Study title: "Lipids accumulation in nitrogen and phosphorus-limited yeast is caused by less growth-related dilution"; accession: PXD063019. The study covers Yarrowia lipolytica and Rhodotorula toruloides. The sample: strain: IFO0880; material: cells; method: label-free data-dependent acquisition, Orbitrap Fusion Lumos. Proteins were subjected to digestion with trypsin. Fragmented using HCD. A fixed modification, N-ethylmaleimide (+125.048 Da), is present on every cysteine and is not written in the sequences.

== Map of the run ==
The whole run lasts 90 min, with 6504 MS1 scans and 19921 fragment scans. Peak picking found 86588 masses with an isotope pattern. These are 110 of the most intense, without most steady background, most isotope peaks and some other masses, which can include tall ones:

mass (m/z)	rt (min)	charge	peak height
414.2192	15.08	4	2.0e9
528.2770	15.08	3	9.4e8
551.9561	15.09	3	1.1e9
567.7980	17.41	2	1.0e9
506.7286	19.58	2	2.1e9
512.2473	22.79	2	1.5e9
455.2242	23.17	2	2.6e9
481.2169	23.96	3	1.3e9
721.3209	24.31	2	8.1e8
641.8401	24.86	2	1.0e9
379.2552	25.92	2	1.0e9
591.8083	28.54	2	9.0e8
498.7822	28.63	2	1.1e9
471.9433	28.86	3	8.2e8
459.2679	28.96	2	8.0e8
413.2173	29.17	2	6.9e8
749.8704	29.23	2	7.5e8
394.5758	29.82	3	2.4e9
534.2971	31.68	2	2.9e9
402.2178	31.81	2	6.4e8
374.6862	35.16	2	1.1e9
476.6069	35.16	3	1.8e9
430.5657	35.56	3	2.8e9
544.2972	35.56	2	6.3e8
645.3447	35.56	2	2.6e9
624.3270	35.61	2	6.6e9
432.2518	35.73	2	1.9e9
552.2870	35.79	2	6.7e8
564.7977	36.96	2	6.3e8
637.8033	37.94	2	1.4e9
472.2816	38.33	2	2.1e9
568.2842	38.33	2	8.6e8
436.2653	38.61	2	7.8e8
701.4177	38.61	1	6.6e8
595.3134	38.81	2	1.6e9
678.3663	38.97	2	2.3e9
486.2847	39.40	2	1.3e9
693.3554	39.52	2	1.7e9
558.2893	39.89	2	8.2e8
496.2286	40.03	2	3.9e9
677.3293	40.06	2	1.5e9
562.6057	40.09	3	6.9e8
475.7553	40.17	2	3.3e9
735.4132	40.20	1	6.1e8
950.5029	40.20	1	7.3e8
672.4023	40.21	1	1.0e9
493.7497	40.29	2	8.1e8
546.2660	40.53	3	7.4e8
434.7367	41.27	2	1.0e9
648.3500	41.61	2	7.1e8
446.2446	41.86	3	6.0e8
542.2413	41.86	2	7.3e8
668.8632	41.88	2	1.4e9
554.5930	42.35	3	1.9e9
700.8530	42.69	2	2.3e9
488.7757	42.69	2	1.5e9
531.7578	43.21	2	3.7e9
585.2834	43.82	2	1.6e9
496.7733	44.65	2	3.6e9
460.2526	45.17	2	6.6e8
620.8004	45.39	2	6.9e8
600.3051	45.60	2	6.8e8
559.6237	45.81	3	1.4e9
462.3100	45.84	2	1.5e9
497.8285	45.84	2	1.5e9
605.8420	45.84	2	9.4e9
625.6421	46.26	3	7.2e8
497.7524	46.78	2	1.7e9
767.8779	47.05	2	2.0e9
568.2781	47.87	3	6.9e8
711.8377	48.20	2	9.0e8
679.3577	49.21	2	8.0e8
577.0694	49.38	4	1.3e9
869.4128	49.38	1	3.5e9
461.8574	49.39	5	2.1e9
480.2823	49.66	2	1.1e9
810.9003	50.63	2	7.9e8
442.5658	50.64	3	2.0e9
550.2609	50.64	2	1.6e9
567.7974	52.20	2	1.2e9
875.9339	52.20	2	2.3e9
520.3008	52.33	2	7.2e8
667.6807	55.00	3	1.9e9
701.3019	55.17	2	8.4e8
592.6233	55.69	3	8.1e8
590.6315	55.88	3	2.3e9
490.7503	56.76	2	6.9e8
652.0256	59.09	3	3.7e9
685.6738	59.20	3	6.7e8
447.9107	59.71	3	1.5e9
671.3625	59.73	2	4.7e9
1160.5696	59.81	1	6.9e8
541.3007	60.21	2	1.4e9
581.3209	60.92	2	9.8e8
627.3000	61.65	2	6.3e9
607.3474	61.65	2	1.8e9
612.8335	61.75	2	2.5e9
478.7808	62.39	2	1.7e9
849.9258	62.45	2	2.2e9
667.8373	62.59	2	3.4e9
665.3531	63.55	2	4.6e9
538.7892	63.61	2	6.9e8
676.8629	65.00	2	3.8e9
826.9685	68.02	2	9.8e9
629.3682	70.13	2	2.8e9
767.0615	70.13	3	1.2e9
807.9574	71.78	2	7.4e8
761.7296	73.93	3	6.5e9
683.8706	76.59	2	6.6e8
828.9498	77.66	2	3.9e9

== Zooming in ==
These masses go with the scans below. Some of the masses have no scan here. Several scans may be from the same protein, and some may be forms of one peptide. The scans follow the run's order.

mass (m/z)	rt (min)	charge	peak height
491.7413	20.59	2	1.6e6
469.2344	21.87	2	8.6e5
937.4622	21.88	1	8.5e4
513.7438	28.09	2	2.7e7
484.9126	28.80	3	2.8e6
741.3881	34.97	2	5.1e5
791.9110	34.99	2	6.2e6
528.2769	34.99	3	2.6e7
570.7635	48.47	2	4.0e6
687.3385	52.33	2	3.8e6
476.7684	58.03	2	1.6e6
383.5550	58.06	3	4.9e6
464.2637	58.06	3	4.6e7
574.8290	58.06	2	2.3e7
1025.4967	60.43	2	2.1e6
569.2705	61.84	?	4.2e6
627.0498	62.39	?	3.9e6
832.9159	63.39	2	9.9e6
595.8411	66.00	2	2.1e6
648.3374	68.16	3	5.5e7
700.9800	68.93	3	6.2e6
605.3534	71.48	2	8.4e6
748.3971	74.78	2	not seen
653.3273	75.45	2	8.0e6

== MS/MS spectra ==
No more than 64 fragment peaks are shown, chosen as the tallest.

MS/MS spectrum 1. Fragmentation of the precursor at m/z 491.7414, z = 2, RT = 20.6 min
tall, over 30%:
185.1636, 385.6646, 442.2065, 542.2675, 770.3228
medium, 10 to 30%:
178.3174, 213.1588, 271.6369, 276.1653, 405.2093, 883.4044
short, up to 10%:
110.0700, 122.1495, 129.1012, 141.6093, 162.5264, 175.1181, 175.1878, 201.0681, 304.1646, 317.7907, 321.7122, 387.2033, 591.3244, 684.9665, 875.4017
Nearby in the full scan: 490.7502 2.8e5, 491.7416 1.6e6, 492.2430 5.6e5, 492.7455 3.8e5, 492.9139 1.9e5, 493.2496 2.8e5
Peak labels: y1+ (175.1181); y2+ (276.1653); y3+ (405.2093); y4+ (542.2675); y4++ (271.6369); y5+ (770.3228); y5++ (385.6646); y6+ (883.4044); y6++ (442.2065); b2+ (213.1588); a2+ (185.1636); immonium H (110.0700)
Hits:
1. VLCHETR (near certain)
Source protein: RHTO0S07e01156g1_1 (RHTO0S_07e01156g, A0A061B6P2)

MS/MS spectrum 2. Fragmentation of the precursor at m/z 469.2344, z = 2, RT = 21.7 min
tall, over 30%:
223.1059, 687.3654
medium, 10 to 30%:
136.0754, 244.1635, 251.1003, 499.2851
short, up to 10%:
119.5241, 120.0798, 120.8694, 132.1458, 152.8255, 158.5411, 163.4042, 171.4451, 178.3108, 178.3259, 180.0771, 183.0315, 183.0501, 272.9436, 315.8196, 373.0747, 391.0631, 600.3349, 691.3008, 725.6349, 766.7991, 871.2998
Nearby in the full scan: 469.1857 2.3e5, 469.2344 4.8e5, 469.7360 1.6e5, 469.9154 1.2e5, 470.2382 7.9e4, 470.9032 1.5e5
Peak labels: y2+ (244.1635); y5+ (499.2851); y6+ (600.3349); y7+ (687.3654); b2+ (251.1003); a2+ (223.1059); immonium Y (136.0754)
Hits:
1. SYSTPSAPK (near certain)
Source protein: RHTO0S19e02564g1_1 (RHTO0S_19e02564g, A0A061BNQ0)

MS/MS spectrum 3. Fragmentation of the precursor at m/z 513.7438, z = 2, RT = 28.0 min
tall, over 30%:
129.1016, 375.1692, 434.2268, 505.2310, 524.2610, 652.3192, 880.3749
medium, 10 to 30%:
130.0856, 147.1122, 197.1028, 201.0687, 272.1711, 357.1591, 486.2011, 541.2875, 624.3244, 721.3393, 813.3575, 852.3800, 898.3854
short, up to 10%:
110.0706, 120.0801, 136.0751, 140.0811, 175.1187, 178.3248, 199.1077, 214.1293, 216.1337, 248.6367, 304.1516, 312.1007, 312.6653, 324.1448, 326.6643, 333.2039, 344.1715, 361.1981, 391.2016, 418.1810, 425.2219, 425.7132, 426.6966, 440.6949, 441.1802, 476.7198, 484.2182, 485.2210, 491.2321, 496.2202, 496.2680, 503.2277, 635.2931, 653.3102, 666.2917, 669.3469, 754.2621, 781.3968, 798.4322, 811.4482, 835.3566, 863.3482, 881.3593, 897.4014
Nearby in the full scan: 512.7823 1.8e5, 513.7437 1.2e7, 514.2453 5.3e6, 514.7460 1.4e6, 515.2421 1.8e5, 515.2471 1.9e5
Peak labels: y1+ (147.1122); y2+ (375.1692); y3+ (503.2277); y4+ (666.2917); y5+ (813.3575); b2+ (214.1293); b3+ (361.1981); b4+ (524.2610); b5+ (652.3192); b5++ (326.6643); b6+ (880.3749); b6++ (440.6949); y1-H2O+ (129.1016); y1-NH3+ (130.0856); y2-H2O+ (357.1591); y3-H2O+ (485.2210); y3-NH3+ (486.2011); y6-NH3++ (476.7198); b2-NH3+ (197.1028); b3-NH3+ (344.1715); b5-NH3+ (635.2931); b6-NH3+ (863.3482); a3+ (333.2039); a4+ (496.2680); a5+ (624.3244); a6+ (852.3800); parent-NH3++ (505.2310); immonium F (120.0801); immonium Y (136.0751)
Hits:
1. GRFYQCK (near certain)
Source protein: Amidophosphoribosyltransferase (RHTO0S_07e06106g, A0A061AZL1)

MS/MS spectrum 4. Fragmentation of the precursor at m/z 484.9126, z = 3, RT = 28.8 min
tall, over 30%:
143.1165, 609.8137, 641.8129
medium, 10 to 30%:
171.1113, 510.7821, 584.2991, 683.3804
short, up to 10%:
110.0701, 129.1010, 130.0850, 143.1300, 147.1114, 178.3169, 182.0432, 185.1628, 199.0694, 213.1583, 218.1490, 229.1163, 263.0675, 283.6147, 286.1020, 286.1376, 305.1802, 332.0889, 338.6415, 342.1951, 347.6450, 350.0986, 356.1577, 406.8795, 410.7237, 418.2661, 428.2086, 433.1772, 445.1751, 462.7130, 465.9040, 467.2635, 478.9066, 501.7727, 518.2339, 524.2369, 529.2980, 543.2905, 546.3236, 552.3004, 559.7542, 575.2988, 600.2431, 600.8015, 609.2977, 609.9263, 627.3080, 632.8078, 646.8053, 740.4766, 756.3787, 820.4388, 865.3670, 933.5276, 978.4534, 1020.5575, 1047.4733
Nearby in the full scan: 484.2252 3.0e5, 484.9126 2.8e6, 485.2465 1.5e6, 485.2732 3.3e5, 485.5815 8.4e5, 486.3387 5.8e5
Peak labels: y1+ (147.1114); y2+ (218.1490); y3+ (305.1802); y4+ (418.2661); y5+ (546.3236); y6+ (683.3804); y6++ (342.1951); y7+ (820.4388); y7++ (410.7237); y8+ (933.5276); y8++ (467.2635); y9+ (1020.5575); y9++ (510.7821); y10++ (584.2991); y11++ (641.8129); y11+++ (428.2086); y12+++ (465.9040); b2+ (171.1113); b3+ (286.1376); b4+ (433.1772); b9++ (518.2339); y1-H2O+ (129.1010); y1-NH3+ (130.0850); y5-NH3+ (529.2980); y9-H2O++ (501.7727); y10-CH4SO++ (552.3004); y10-H2O++ (575.2988); y11-CH4SO++ (609.8137); y11-H2O++ (632.8078); b11-H2O++ (609.2977); a2+ (143.1165); parent-H2O+++ (478.9066); internal LD (229.1163); internal DM[Oxidation] (263.0675); internal DM[Oxidation]S-H2O (332.0889); internal DM[Oxidation]S (350.0986); immonium H (110.0701)
Hits:
1. GLDM[Oxidation]SIHHQLSAK (near certain)
Source protein: FGENESH: predicted gene_2.592 protein (FGENESH: predicted gene_2.592, A0A0K3CA84)

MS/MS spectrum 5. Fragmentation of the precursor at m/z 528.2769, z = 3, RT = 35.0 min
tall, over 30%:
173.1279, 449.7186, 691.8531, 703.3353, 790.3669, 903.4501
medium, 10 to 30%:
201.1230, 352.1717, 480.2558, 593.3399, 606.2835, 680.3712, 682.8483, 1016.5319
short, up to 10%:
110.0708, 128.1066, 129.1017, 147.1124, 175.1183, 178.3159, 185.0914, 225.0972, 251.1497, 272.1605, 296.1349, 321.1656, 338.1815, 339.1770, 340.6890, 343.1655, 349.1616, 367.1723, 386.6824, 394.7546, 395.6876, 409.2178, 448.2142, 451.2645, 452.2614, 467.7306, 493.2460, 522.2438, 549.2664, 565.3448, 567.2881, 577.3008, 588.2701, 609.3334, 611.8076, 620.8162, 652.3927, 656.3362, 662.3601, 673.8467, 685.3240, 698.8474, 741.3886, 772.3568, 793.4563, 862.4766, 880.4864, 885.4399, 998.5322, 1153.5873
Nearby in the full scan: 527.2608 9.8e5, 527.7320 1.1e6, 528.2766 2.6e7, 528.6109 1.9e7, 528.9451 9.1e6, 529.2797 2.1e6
Peak labels: y1+ (175.1183); y4+ (448.2142); y5+ (549.2664); y6+ (606.2835); y7+ (703.3353); y7++ (352.1717); y8+ (790.3669); y8++ (395.6876); y9+ (903.4501); y10+ (1016.5319); y11+ (1153.5873); y11++ (577.3008); y12++ (620.8162); y13++ (656.3362); y14++ (691.8531); y15++ (741.3886); b2+ (201.1230); b3+ (272.1605); b6+ (567.2881); b7+ (680.3712); b7++ (340.6890); b8+ (793.4563); b9+ (880.4864); y6-H2O+ (588.2701); y7-H2O+ (685.3240); y7-H2O++ (343.1655); y8-H2O+ (772.3568); y8-H2O++ (386.6824); y9-H2O+ (885.4399); y10-H2O+ (998.5322); y12-H2O++ (611.8076); y14-H2O++ (682.8483); b7-H2O+ (662.3601); b9-H2O+ (862.4766); a2+ (173.1279); internal SP (185.0914); internal SH (225.0972); internal HL (251.1497); internal ASH (296.1349); internal SHL (338.1815); internal AASH (367.1723); internal ASHL (409.2178); internal SHLI (451.2645); immonium H (110.0708)
Hits:
1. TVAASHLISPGTGSER (near certain)
Source protein: FGENESH: predicted gene_2.592 protein (FGENESH: predicted gene_2.592, A0A0K3CA84)

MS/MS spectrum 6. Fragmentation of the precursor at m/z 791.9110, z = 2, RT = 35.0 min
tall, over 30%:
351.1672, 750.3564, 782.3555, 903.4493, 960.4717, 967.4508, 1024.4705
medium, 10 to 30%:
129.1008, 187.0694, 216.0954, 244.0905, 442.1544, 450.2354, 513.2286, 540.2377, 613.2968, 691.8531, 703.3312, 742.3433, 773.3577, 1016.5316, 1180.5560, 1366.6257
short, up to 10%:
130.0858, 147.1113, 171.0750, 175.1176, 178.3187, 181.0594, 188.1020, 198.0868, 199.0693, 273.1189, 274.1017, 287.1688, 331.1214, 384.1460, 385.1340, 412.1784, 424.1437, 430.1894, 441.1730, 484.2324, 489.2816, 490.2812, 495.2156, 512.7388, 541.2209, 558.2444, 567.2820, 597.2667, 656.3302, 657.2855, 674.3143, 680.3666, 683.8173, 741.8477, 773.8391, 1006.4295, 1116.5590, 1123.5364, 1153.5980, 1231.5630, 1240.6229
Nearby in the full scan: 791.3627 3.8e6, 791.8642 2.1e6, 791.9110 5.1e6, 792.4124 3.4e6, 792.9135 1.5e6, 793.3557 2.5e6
Same neutral mass as scan 5, in a different charge state and at about the same time. Recurring here: scan 5's b7+, y1+, y7+, y9+, y10+, y11+, y13++ and y14++.
Peak labels: y1+ (175.1176); y7+ (703.3312); y9+ (903.4493); y10+ (1016.5316); y11+ (1153.5980); y12+ (1240.6229); y13++ (656.3302); y14++ (691.8531); b6+ (567.2820); b7+ (680.3666); b10++ (489.2816)
Hits:
1. TVAASHLISPGTGSER (near certain)
Source protein: FGENESH: predicted gene_2.592 protein (FGENESH: predicted gene_2.592, A0A0K3CA84)

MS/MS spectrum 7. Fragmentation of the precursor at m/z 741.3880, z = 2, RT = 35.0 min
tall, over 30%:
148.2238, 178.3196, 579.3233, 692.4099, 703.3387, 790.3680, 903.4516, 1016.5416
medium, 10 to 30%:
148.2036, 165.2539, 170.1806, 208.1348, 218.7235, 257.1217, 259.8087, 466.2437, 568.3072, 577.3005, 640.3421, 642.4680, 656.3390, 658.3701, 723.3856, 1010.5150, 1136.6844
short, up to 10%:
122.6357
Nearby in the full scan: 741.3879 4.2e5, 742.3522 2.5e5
Compared with scan 6, this peptide measures about 101.05 Da lighter. The two peak together, so the shorter may have broken off the longer in the ion source. Shared peaks include scan 6's y7+, y9+, y10+ and y13++. Moved by the same mass: that scan's b6+ to 466.2437 (b5+ here), b7+ to 579.3233 (b6+ here).
Peak labels: y7+ (703.3387); y8+ (790.3680); y9+ (903.4516); y10+ (1016.5416); y11++ (577.3005); y13++ (656.3390); b5+ (466.2437); b6+ (579.3233); b7+ (692.4099); y11-H2O++ (568.3072)
Hits:
1. VAASHLISPGTGSER (very likely)
Source protein: FGENESH: predicted gene_2.592 protein (FGENESH: predicted gene_2.592, A0A0K3CA84)

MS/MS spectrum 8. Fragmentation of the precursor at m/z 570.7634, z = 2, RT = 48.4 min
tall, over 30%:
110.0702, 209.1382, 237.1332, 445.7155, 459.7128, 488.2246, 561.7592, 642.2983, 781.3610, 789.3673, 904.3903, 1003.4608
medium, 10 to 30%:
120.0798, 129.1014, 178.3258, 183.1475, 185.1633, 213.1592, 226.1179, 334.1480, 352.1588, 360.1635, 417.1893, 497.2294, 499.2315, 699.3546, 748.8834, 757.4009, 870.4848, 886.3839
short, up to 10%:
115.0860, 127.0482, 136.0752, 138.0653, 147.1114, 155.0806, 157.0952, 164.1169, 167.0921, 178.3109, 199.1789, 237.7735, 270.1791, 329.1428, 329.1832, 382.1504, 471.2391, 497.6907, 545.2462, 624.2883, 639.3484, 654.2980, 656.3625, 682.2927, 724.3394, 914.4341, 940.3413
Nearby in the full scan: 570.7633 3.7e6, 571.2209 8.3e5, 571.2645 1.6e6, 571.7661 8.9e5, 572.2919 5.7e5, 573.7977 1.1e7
Peak labels: y3+ (360.1635); y4+ (417.1893); y5+ (488.2246); y6+ (545.2462); y7+ (642.2983); y8+ (789.3673); y9+ (904.3903); y10+ (1003.4608); b2+ (237.1332); b3+ (352.1588); b4+ (499.2315); b7+ (724.3394); b8+ (781.3610); b9++ (459.7128); y9-H2O+ (886.3839); b3-H2O+ (334.1480); a2+ (209.1382); parent-H2O++ (561.7592); internal PG (155.0806); internal PGA (226.1179); immonium H (110.0702); immonium F (120.0798)
Hits:
1. HVDFPGAGHGF (near certain)
Source protein: Alpha beta-hydrolase (FGENESH: predicted gene_15.183, A0A0K3CUT2)

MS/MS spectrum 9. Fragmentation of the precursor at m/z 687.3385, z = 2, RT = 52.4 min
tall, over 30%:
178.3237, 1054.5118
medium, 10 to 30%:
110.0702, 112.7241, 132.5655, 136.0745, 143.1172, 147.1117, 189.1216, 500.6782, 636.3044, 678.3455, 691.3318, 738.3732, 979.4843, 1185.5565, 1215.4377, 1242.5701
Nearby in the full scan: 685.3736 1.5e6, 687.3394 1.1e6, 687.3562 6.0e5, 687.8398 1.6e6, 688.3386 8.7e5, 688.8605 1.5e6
Peak labels: y2+ (189.1216); y7+ (636.3044); y10+ (979.4843); b7+ (738.3732); b11+ (1054.5118); b12+ (1185.5565); b13+ (1242.5701); parent-H2O++ (678.3455); immonium H (110.0702)
Hits:
1. ISGHTLETTGGMGI (likely)
Source protein: 3-oxoacyl-[acyl-carrier-protein] reductase (AAT19DRAFT_10551, A0A2S9ZZ46), if the peptide is right

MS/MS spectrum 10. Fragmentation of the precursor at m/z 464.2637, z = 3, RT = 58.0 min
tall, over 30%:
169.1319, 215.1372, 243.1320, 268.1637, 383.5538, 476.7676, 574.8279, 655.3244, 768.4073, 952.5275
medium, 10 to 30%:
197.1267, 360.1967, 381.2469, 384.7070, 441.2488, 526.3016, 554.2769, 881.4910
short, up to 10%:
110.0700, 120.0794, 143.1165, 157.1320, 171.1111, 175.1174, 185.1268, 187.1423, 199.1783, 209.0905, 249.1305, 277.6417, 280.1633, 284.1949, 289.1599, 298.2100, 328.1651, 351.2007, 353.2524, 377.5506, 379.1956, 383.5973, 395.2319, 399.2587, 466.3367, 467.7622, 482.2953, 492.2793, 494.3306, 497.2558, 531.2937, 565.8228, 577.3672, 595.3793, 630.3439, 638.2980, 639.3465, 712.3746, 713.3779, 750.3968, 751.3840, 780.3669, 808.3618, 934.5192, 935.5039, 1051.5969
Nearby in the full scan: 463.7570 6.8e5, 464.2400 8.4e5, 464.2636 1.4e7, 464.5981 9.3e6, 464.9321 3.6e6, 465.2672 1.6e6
Peak labels: y1+ (175.1174); y2+ (289.1599); y3+ (360.1967); y4+ (497.2558); y4++ (249.1305); y5+ (554.2769); y5++ (277.6417); y6+ (655.3244); y6++ (328.1651); y7+ (768.4073); y7++ (384.7070); y8+ (881.4910); y8++ (441.2488); y9+ (952.5275); y9++ (476.7676); y10+ (1051.5969); y10++ (526.3016); y10+++ (351.2007); y11++ (574.8279); y11+++ (383.5538); y12++ (639.3465); b2+ (243.1320); y6-NH3+ (638.2980); y7-H2O+ (750.3968); y7-NH3+ (751.3840); y9-H2O+ (934.5192); y9-NH3+ (935.5039); y9-H2O++ (467.7622); y11-H2O++ (565.8228); y12-H2O++ (630.3439); b5-H2O+ (492.2793); a2+ (215.1372); internal VA-CO (143.1165); internal AL-CO (157.1320); internal PV-CO (169.1319); internal VA (171.1111); internal AL (185.1268); internal PV (197.1267); internal PVA (268.1637); internal VAL (284.1949); internal ALL (298.2100); internal PVAL (381.2469); internal ALLT (399.2587); internal PVALL (494.3306); internal PVALLT (595.3793); immonium H (110.0700)
Hits:
1. IEPVALLTGHANR (near certain)
Source protein: FGENESH: predicted gene_2.592 protein (FGENESH: predicted gene_2.592, A0A0K3CA84)

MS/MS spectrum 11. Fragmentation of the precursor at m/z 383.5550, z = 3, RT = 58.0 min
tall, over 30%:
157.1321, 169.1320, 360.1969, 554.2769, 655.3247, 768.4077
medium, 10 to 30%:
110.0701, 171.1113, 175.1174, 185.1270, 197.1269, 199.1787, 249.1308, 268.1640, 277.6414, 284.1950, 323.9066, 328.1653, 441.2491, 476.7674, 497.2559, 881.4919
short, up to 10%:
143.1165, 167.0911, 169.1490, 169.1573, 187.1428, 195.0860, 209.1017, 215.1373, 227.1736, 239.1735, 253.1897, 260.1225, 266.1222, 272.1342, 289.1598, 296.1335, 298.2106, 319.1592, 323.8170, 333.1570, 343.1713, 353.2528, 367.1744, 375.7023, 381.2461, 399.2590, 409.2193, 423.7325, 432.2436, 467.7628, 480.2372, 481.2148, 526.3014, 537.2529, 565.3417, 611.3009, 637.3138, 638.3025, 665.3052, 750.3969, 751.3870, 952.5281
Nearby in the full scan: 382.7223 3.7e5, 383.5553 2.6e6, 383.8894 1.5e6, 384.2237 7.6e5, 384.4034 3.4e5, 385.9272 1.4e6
Relative to scan 10, this peptide measures about 242.13 Da lighter. The two peak together, so the shorter may have broken off the longer in the ion source. Shared peaks include that scan's y6+, y6++, y7+, y8+, y8++, y9+, y9++ and y10++.
Peak labels: y1+ (175.1174); y2+ (289.1598); y3+ (360.1969); y4+ (497.2559); y4++ (249.1308); y5+ (554.2769); y5++ (277.6414); y6+ (655.3247); y6++ (328.1653); y7+ (768.4077); y8+ (881.4919); y8++ (441.2491); y9+ (952.5281); y9++ (476.7674); y10++ (526.3014); b2+ (197.1269); b3+ (268.1640); b4+ (381.2461); y2-NH3+ (272.1342); y3-NH3+ (343.1713); y5-NH3+ (537.2529); y6-H2O+ (637.3138); y6-NH3+ (638.3025); y6-H2O++ (319.1592); y7-H2O+ (750.3969); y7-NH3+ (751.3870); y7-H2O++ (375.7023); y8-H2O++ (432.2436); y9-H2O++ (467.7628); a2+ (169.1320); a4+ (353.2528); internal VA-CO (143.1165); internal AL-CO (157.1321); internal GH-CO (167.0911); internal VA (171.1113); internal AL (185.1270); internal LT-CO (187.1428); internal GH (195.0860); internal LL-CO (199.1787); internal HA (209.1017); internal LT (215.1373); internal LL (227.1736); internal GHA (266.1222); internal VAL (284.1950); internal TGH (296.1335); internal ALL (298.2106); internal ALLT (399.2590); internal LTGH (409.2193); immonium H (110.0701)
Hits:
1. PVALLTGHANR (near certain)
Source protein: FGENESH: predicted gene_2.592 protein (FGENESH: predicted gene_2.592, A0A0K3CA84)

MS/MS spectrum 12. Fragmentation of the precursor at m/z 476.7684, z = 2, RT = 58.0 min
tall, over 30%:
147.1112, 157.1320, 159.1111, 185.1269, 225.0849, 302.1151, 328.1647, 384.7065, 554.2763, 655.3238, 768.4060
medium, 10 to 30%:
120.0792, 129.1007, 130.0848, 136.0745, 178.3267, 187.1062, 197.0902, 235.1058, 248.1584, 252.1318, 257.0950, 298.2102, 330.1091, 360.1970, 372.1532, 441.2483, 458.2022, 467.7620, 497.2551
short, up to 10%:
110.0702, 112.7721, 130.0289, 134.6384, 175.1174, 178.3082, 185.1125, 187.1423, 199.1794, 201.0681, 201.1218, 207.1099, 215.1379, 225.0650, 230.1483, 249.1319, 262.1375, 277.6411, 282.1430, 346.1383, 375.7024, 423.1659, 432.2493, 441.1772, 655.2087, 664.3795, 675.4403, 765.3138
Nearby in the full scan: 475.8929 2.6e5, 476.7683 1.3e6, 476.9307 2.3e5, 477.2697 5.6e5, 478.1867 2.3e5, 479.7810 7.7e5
Against scan 11, the neutral mass is about 196.12 Da lighter. The two peak together, so the shorter may have broken off the longer in the ion source. The peaks in common include scan 11's y4+, y4++, y5+, y5++, y6+, y6++, y7+ and y8++. Shifted by that mass: scan 11's b4+ to 185.1269 (b2+ here).
Peak labels: y1+ (175.1174); y3+ (360.1970); y4+ (497.2551); y4++ (249.1319); y5+ (554.2763); y5++ (277.6411); y6+ (655.3238); y6++ (328.1647); y7+ (768.4060); y7++ (384.7065); y8++ (441.2483); b2+ (185.1269); b3+ (298.2102); b7+ (664.3795); y7-H2O++ (375.7024); a2+ (157.1320); parent-H2O++ (467.7620); internal LT-CO (187.1423); internal LT (215.1379); immonium H (110.0702)
Hits:
1. ALLTGHANR (near certain)
Source protein: FGENESH: predicted gene_2.592 protein (FGENESH: predicted gene_2.592, A0A0K3CA84)

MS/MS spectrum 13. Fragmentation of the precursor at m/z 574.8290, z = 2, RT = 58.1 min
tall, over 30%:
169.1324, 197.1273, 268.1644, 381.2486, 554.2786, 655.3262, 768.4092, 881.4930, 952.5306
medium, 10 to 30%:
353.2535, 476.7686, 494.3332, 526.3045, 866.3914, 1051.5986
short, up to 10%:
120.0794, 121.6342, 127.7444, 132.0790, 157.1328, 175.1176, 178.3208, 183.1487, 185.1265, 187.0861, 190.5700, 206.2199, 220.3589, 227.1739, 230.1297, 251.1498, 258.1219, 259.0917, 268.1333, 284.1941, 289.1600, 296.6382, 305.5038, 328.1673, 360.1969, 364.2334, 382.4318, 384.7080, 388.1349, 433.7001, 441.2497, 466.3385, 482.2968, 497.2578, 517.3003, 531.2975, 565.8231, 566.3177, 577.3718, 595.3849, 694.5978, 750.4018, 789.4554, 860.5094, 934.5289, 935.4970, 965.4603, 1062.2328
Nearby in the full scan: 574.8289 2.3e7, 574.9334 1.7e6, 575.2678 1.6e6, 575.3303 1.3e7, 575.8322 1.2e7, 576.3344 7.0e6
The same neutral mass as scan 11, at another charge and at about the same time. Recurring here: that scan's y6+, y6++, y7+, y8+, y8++, y9+, y9++ and y10++.
Peak labels: y1+ (175.1176); y2+ (289.1600); y3+ (360.1969); y4+ (497.2578); y5+ (554.2786); y6+ (655.3262); y6++ (328.1673); y7+ (768.4092); y7++ (384.7080); y8+ (881.4930); y8++ (441.2497); y9+ (952.5306); y9++ (476.7686); y10+ (1051.5986); y10++ (526.3045); b2+ (197.1273); b3+ (268.1644); b4+ (381.2486); b5+ (494.3332); b6+ (595.3849); b8+ (789.4554); y7-H2O+ (750.4018); y9-H2O+ (934.5289); y9-NH3+ (935.4970); y10-H2O++ (517.3003); b6-H2O+ (577.3718); a2+ (169.1324); a4+ (353.2535); a5+ (466.3385); parent-H2O++ (565.8231); parent-NH3++ (566.3177); internal AL-CO (157.1328); internal AL (185.1265); internal LL (227.1739); internal VAL (284.1941)
Hits:
1. PVALLTGHANR (near certain)
Source protein: FGENESH: predicted gene_2.592 protein (FGENESH: predicted gene_2.592, A0A0K3CA84)

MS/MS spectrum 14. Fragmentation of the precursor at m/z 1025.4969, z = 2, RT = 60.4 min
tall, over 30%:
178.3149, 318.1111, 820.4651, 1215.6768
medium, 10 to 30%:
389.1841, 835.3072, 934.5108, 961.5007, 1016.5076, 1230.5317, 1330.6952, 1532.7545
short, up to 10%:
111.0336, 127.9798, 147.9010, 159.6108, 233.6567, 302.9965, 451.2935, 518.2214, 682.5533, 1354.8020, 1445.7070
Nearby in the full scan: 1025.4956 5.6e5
Peak labels: none made
Hits: unidentified

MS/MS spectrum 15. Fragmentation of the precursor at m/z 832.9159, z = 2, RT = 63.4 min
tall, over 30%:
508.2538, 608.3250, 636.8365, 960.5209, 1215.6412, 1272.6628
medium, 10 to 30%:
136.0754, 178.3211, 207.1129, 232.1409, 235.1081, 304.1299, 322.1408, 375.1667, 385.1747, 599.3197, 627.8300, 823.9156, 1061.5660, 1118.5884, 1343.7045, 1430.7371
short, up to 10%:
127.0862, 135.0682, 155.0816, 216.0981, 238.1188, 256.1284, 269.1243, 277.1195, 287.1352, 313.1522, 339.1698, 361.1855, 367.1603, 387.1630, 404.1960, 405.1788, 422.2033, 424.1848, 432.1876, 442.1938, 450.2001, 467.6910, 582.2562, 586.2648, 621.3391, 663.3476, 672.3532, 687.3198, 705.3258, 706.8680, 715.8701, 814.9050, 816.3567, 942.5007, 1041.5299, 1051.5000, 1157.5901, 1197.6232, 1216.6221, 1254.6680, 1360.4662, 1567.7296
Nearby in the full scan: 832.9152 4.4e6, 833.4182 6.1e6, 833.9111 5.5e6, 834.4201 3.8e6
Peak labels: y2+ (232.1409); y3+ (361.1855); y4+ (508.2538); y5+ (621.3391); y8+ (960.5209); y9+ (1061.5660); y10+ (1118.5884); y11+ (1215.6412); y11++ (608.3250); y12+ (1272.6628); y12++ (636.8365); y13+ (1343.7045); y13++ (672.3532); y14+ (1430.7371); y14++ (715.8701); b2+ (235.1081); b3+ (322.1408); b5+ (450.2001); b8+ (705.3258); b12+ (1157.5901); y8-H2O+ (942.5007); y11-H2O+ (1197.6232); y11-H2O++ (599.3197); y12-H2O++ (627.8300); y13-H2O++ (663.3476); y14-H2O++ (706.8680); b3-H2O+ (304.1299); b4-H2O+ (375.1667); b5-H2O+ (432.1876); b7-H2O+ (586.2648); b9-H2O+ (816.3567); a2+ (207.1129); a5+ (422.2033); parent-H2O++ (823.9156); internal GP-CO (127.0862); internal GP (155.0816); internal SAG (216.0981); internal PGT-H2O (238.1188); internal PGT (256.1284); internal FE (277.1195); internal SAGP (313.1522); internal PGTE (385.1747); immonium Y (136.0754)
Hits:
1. AYSAGPGTEPLIFEGR (toss-up)
2. AYSAGPGTEPIIFEGR (toss-up)
Source protein: Inosine triphosphate pyrophosphatase (FGENESH: predicted gene_5.126, A0A0K3CDU4)

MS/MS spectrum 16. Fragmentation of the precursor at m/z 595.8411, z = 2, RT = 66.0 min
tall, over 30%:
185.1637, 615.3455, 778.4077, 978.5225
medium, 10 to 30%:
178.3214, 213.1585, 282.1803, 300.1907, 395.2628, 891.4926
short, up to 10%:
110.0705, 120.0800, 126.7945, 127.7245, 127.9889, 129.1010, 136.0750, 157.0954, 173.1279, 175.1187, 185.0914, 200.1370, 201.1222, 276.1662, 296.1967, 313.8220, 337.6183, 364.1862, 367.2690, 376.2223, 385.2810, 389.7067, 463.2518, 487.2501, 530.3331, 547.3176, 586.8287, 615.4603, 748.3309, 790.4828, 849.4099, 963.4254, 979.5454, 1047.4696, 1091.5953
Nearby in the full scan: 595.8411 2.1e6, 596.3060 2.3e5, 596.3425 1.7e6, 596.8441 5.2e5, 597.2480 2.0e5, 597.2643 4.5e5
Peak labels: y1+ (175.1187); y2+ (276.1662); y5+ (615.3455); y6+ (778.4077); y6++ (389.7067); y7+ (891.4926); y8+ (978.5225); b2+ (213.1585); b3+ (300.1907); b3-H2O+ (282.1803); b4-H2O+ (395.2628); a2+ (185.1637); internal LS-CO (173.1279); internal LS (201.1222); internal SLY (364.1862); immonium Y (136.0750)
Hits:
1. VLSLYPIETR (near certain)
Source protein: THO complex subunit 2 (FGENESH: predicted gene_6.356, A0A0K3CF41)

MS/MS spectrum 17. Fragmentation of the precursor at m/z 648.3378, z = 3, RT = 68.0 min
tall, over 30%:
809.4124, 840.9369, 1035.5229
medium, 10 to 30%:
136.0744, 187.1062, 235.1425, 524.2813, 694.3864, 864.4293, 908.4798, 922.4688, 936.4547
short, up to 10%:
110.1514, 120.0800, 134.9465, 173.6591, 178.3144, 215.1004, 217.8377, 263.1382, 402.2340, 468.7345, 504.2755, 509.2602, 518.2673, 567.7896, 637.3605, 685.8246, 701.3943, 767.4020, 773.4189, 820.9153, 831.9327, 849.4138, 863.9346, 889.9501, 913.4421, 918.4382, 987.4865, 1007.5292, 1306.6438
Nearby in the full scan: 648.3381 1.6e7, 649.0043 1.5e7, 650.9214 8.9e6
Peak labels: y4+ (524.2813); y5+ (637.3605); y6+ (694.3864); y7+ (809.4124); y8+ (908.4798); y9++ (504.2755); y14++ (767.4020); y15++ (840.9369); y16++ (922.4688); b2+ (263.1382); b8+ (936.4547); b8++ (468.7345); b9+ (1035.5229); b9++ (518.2673); b12+ (1306.6438); y15-H2O++ (831.9327); b8-H2O+ (918.4382); b9-H2O++ (509.2602); a2+ (235.1425); a9+ (1007.5292); internal SV (187.1062); internal VD (215.1004); immonium F (120.0800); immonium Y (136.0744)
Hits:
1. VYFARPDSVVDGISVYR (near certain)
Source protein: Amidophosphoribosyltransferase (RHTO0S_07e06106g, A0A061AZL1)

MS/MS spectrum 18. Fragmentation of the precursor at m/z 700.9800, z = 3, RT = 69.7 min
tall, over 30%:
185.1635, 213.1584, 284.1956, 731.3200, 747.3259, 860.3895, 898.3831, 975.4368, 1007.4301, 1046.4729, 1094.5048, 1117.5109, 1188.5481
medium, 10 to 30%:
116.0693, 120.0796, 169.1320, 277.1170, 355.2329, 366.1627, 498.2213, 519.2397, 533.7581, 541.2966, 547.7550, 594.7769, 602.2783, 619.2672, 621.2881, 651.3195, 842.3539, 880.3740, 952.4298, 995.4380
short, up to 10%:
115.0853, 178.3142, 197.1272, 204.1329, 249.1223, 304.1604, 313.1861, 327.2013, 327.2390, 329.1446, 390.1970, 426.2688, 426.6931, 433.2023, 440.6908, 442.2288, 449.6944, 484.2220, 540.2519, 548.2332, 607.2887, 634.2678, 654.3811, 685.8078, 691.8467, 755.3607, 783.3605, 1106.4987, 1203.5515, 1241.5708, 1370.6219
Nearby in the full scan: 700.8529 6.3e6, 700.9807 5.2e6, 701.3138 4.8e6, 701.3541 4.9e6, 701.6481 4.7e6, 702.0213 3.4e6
Peak labels: y2+ (204.1329); y4+ (390.1970); y5+ (519.2397); y6+ (634.2678); y7+ (731.3200); y7++ (366.1627); y9+ (1007.4301); y10+ (1106.4987); y11+ (1203.5515); y11++ (602.2783); b5+ (540.2519); b7+ (783.3605); b8+ (898.3831); b8++ (449.6944); b9+ (995.4380); b9++ (498.2213); b10+ (1094.5048); b10++ (547.7550); b11+ (1241.5708); b11++ (621.2881); b12+ (1370.6219); b12++ (685.8078); y8-H2O+ (842.3539); b8-H2O+ (880.3740); b8-H2O++ (440.6908); a7+ (755.3607); internal PV-CO (169.1320); internal PV (197.1272); internal FE-CO (249.1223); internal FE (277.1170); immonium F (120.0796)
Hits:
1. GPTHFGWDPVFEPDEGEGK (near certain)
Source protein: Inosine triphosphate pyrophosphatase (FGENESH: predicted gene_5.126, A0A0K3CDU4)

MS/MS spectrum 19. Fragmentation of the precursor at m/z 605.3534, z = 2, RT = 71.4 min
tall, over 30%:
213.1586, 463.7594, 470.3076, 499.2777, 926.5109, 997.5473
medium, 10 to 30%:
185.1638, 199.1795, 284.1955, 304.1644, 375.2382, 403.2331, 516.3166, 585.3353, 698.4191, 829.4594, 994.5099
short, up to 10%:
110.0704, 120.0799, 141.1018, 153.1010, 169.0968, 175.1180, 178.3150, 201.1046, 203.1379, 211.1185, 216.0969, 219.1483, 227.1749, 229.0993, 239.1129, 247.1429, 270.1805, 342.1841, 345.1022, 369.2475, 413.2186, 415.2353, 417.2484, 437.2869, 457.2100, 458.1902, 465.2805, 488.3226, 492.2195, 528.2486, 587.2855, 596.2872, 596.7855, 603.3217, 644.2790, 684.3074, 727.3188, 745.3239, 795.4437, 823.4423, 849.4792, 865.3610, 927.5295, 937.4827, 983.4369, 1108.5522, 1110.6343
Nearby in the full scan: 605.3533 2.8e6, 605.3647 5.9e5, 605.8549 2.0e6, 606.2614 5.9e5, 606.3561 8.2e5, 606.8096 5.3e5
Peak labels: y1+ (175.1180); y4+ (470.3076); y5+ (585.3353); y6+ (698.4191); y7+ (829.4594); y7++ (415.2353); y8+ (926.5109); y8++ (463.7594); y9+ (997.5473); y9++ (499.2777); y10+ (1110.6343); b2+ (213.1586); b3+ (284.1955); a2+ (185.1638); internal AP-CO (141.1018); internal AP (169.0968); internal PM-CO (201.1046); internal PM (229.0993); internal PML (342.1841); internal LAPM (413.2186); internal PMLD (457.2100)
Hits:
1. VLAPMLDPVVR (near certain)
Source protein: RHTO0S05e07492g1_1 (RHTO0S_05e07492g, A0A061AT39)

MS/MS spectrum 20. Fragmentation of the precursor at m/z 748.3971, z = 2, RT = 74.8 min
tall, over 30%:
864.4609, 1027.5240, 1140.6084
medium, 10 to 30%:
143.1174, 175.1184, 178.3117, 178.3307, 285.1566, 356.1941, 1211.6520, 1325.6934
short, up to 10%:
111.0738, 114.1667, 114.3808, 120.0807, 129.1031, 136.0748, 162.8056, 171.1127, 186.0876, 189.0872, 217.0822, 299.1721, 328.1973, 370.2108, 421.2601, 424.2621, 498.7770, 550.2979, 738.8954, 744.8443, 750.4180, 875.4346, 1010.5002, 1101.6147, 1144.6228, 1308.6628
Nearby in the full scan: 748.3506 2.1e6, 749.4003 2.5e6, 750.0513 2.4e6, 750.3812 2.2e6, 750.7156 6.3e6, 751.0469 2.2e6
Peak labels: y1+ (175.1184); y3+ (421.2601); y4+ (550.2979); y6+ (750.4180); y7+ (864.4609); y8+ (1027.5240); y9+ (1140.6084); y10+ (1211.6520); y11+ (1325.6934); b2+ (171.1127); b3+ (285.1566); b4+ (356.1941); y8-NH3+ (1010.5002); y11-NH3+ (1308.6628); a2+ (143.1174); a4+ (328.1973); internal NA (186.0876); internal NAL (299.1721); immonium F (120.0807); immonium Y (136.0748)
Hits:
1. AVNALYNSLEFVR (near certain)
Source protein: Importin-95 (AAT19DRAFT_10624, A0A2S9ZZB5)

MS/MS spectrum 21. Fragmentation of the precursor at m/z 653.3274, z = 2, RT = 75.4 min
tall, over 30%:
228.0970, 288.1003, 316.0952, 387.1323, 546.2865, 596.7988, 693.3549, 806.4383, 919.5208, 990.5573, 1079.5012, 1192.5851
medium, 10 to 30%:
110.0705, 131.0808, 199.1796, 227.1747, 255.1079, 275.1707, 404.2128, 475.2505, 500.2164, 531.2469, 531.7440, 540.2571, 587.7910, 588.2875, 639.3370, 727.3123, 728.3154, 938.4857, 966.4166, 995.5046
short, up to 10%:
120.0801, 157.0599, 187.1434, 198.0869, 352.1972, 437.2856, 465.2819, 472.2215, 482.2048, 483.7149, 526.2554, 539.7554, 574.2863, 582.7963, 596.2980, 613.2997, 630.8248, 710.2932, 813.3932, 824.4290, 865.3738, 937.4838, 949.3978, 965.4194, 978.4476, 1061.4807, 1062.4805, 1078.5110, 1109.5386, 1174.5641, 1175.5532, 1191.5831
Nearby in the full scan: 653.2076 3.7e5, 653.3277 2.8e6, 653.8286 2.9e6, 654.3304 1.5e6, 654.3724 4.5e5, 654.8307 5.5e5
Peak labels: y3+ (275.1707); y4+ (404.2128); y5+ (475.2505); y6+ (546.2865); y7+ (693.3549); y8+ (806.4383); y9+ (919.5208); y10+ (990.5573); b2+ (316.0952); b3+ (387.1323); b4+ (500.2164); b5+ (613.2997); b4-H2O+ (482.2048); b7-H2O+ (813.3932); a2+ (288.1003); a4+ (472.2215); internal LL-CO (199.1796); internal LL (227.1747); immonium F (120.0801)
Hits:
1. SCALLFAAEGAK (near certain)
Source protein: 3-oxoacyl-[acyl-carrier-protein] reductase (AAT19DRAFT_10551, A0A2S9ZZ46)

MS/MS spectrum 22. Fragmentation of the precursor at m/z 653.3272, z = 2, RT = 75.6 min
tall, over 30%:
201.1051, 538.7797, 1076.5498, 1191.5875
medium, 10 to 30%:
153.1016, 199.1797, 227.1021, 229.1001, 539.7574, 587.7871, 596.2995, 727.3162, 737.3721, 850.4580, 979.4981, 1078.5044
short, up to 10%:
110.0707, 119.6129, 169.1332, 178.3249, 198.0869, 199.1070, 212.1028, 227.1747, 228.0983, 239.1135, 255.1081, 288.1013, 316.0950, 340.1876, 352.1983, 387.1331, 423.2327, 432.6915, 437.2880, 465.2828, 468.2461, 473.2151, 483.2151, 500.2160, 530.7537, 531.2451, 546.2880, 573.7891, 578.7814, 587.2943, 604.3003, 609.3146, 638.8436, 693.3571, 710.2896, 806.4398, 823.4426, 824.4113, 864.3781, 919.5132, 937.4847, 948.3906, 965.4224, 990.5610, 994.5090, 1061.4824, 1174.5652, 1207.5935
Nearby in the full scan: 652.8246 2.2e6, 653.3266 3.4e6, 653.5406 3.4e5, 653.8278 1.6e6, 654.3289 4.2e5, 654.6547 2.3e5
Peak labels: y3+ (423.2327); y4+ (609.3146); y5+ (737.3721); y6+ (850.4580); y7+ (979.4981); y8+ (1076.5498); y8++ (538.7797); y9+ (1207.5935); y9++ (604.3003); b2+ (229.1001); a2+ (201.1051); internal PE-CO (199.1070); internal PE (227.1021); internal PEI (340.1876); internal PEIQ (468.2461)
Hits:
1. PMPEIQWTFR as its M+1 isotope (very likely)

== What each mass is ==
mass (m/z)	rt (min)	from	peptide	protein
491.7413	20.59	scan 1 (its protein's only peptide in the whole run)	VLCHETR	RHTO0S07e01156g1_1 (A0A061B6P2) (rests on one peptide)
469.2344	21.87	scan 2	SYSTPSAPK	RHTO0S19e02564g1_1 (A0A061BNQ0)
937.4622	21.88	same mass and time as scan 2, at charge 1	SYSTPSAPK	RHTO0S19e02564g1_1 (A0A061BNQ0)
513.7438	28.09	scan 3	GRFYQCK	Amidophosphoribosyltransferase (A0A061AZL1)
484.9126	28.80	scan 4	GLDM[Oxidation]SIHHQLSAK	FGENESH: predicted gene_2.592 protein (A0A0K3CA84)
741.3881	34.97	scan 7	VAASHLISPGTGSER	FGENESH: predicted gene_2.592 protein (A0A0K3CA84)
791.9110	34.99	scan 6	TVAASHLISPGTGSER	FGENESH: predicted gene_2.592 protein (A0A0K3CA84)
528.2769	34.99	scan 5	TVAASHLISPGTGSER	FGENESH: predicted gene_2.592 protein (A0A0K3CA84)
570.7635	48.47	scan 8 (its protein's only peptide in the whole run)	HVDFPGAGHGF	Alpha beta-hydrolase (A0A0K3CUT2) (rests on one peptide)
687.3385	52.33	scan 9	ISGHTLETTGGMGI (uncertain)	3-oxoacyl-[acyl-carrier-protein] reductase (A0A2S9ZZ46), if the peptide is right
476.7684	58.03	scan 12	ALLTGHANR	FGENESH: predicted gene_2.592 protein (A0A0K3CA84)
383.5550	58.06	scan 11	PVALLTGHANR	FGENESH: predicted gene_2.592 protein (A0A0K3CA84)
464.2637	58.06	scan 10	IEPVALLTGHANR	FGENESH: predicted gene_2.592 protein (A0A0K3CA84)
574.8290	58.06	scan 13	PVALLTGHANR	FGENESH: predicted gene_2.592 protein (A0A0K3CA84)
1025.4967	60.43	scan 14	unknown	-
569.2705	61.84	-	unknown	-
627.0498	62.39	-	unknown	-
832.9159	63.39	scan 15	AYSAGPGTEPLIFEGR (I or L uncertain)	Inosine triphosphate pyrophosphatase (A0A0K3CDU4)
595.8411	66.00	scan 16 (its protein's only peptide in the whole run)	VLSLYPIETR	THO complex subunit 2 (A0A0K3CF41) (rests on one peptide)
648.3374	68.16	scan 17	VYFARPDSVVDGISVYR	Amidophosphoribosyltransferase (A0A061AZL1)
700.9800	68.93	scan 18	GPTHFGWDPVFEPDEGEGK	Inosine triphosphate pyrophosphatase (A0A0K3CDU4)
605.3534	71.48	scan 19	VLAPMLDPVVR	RHTO0S05e07492g1_1 (A0A061AT39)
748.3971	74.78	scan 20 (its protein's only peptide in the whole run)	AVNALYNSLEFVR	Importin-95 (A0A2S9ZZB5) (rests on one peptide)
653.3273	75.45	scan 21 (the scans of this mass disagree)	SCALLFAAEGAK	3-oxoacyl-[acyl-carrier-protein] reductase (A0A2S9ZZ46)

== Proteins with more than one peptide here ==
- Scans 3 and 17: 2 peptides of Amidophosphoribosyltransferase (RHTO0S_07e06106g, A0A061AZL1). These scans cover residues 43-49 and 261-277 of its 566 residues.
- Scans 4, 5, 6, 7, 10, 11, 12 and 13: 6 peptides of FGENESH: predicted gene_2.592 protein (FGENESH: predicted gene_2.592, A0A0K3CA84). These scans cover residues 110-125, 270-282 and 342-354 of its 502 residues.
- Scans 15 and 18: 2 peptides of Inosine triphosphate pyrophosphatase (FGENESH: predicted gene_5.126, A0A0K3CDU4). These scans cover residues 187-202 and 212-230 of its 259 residues.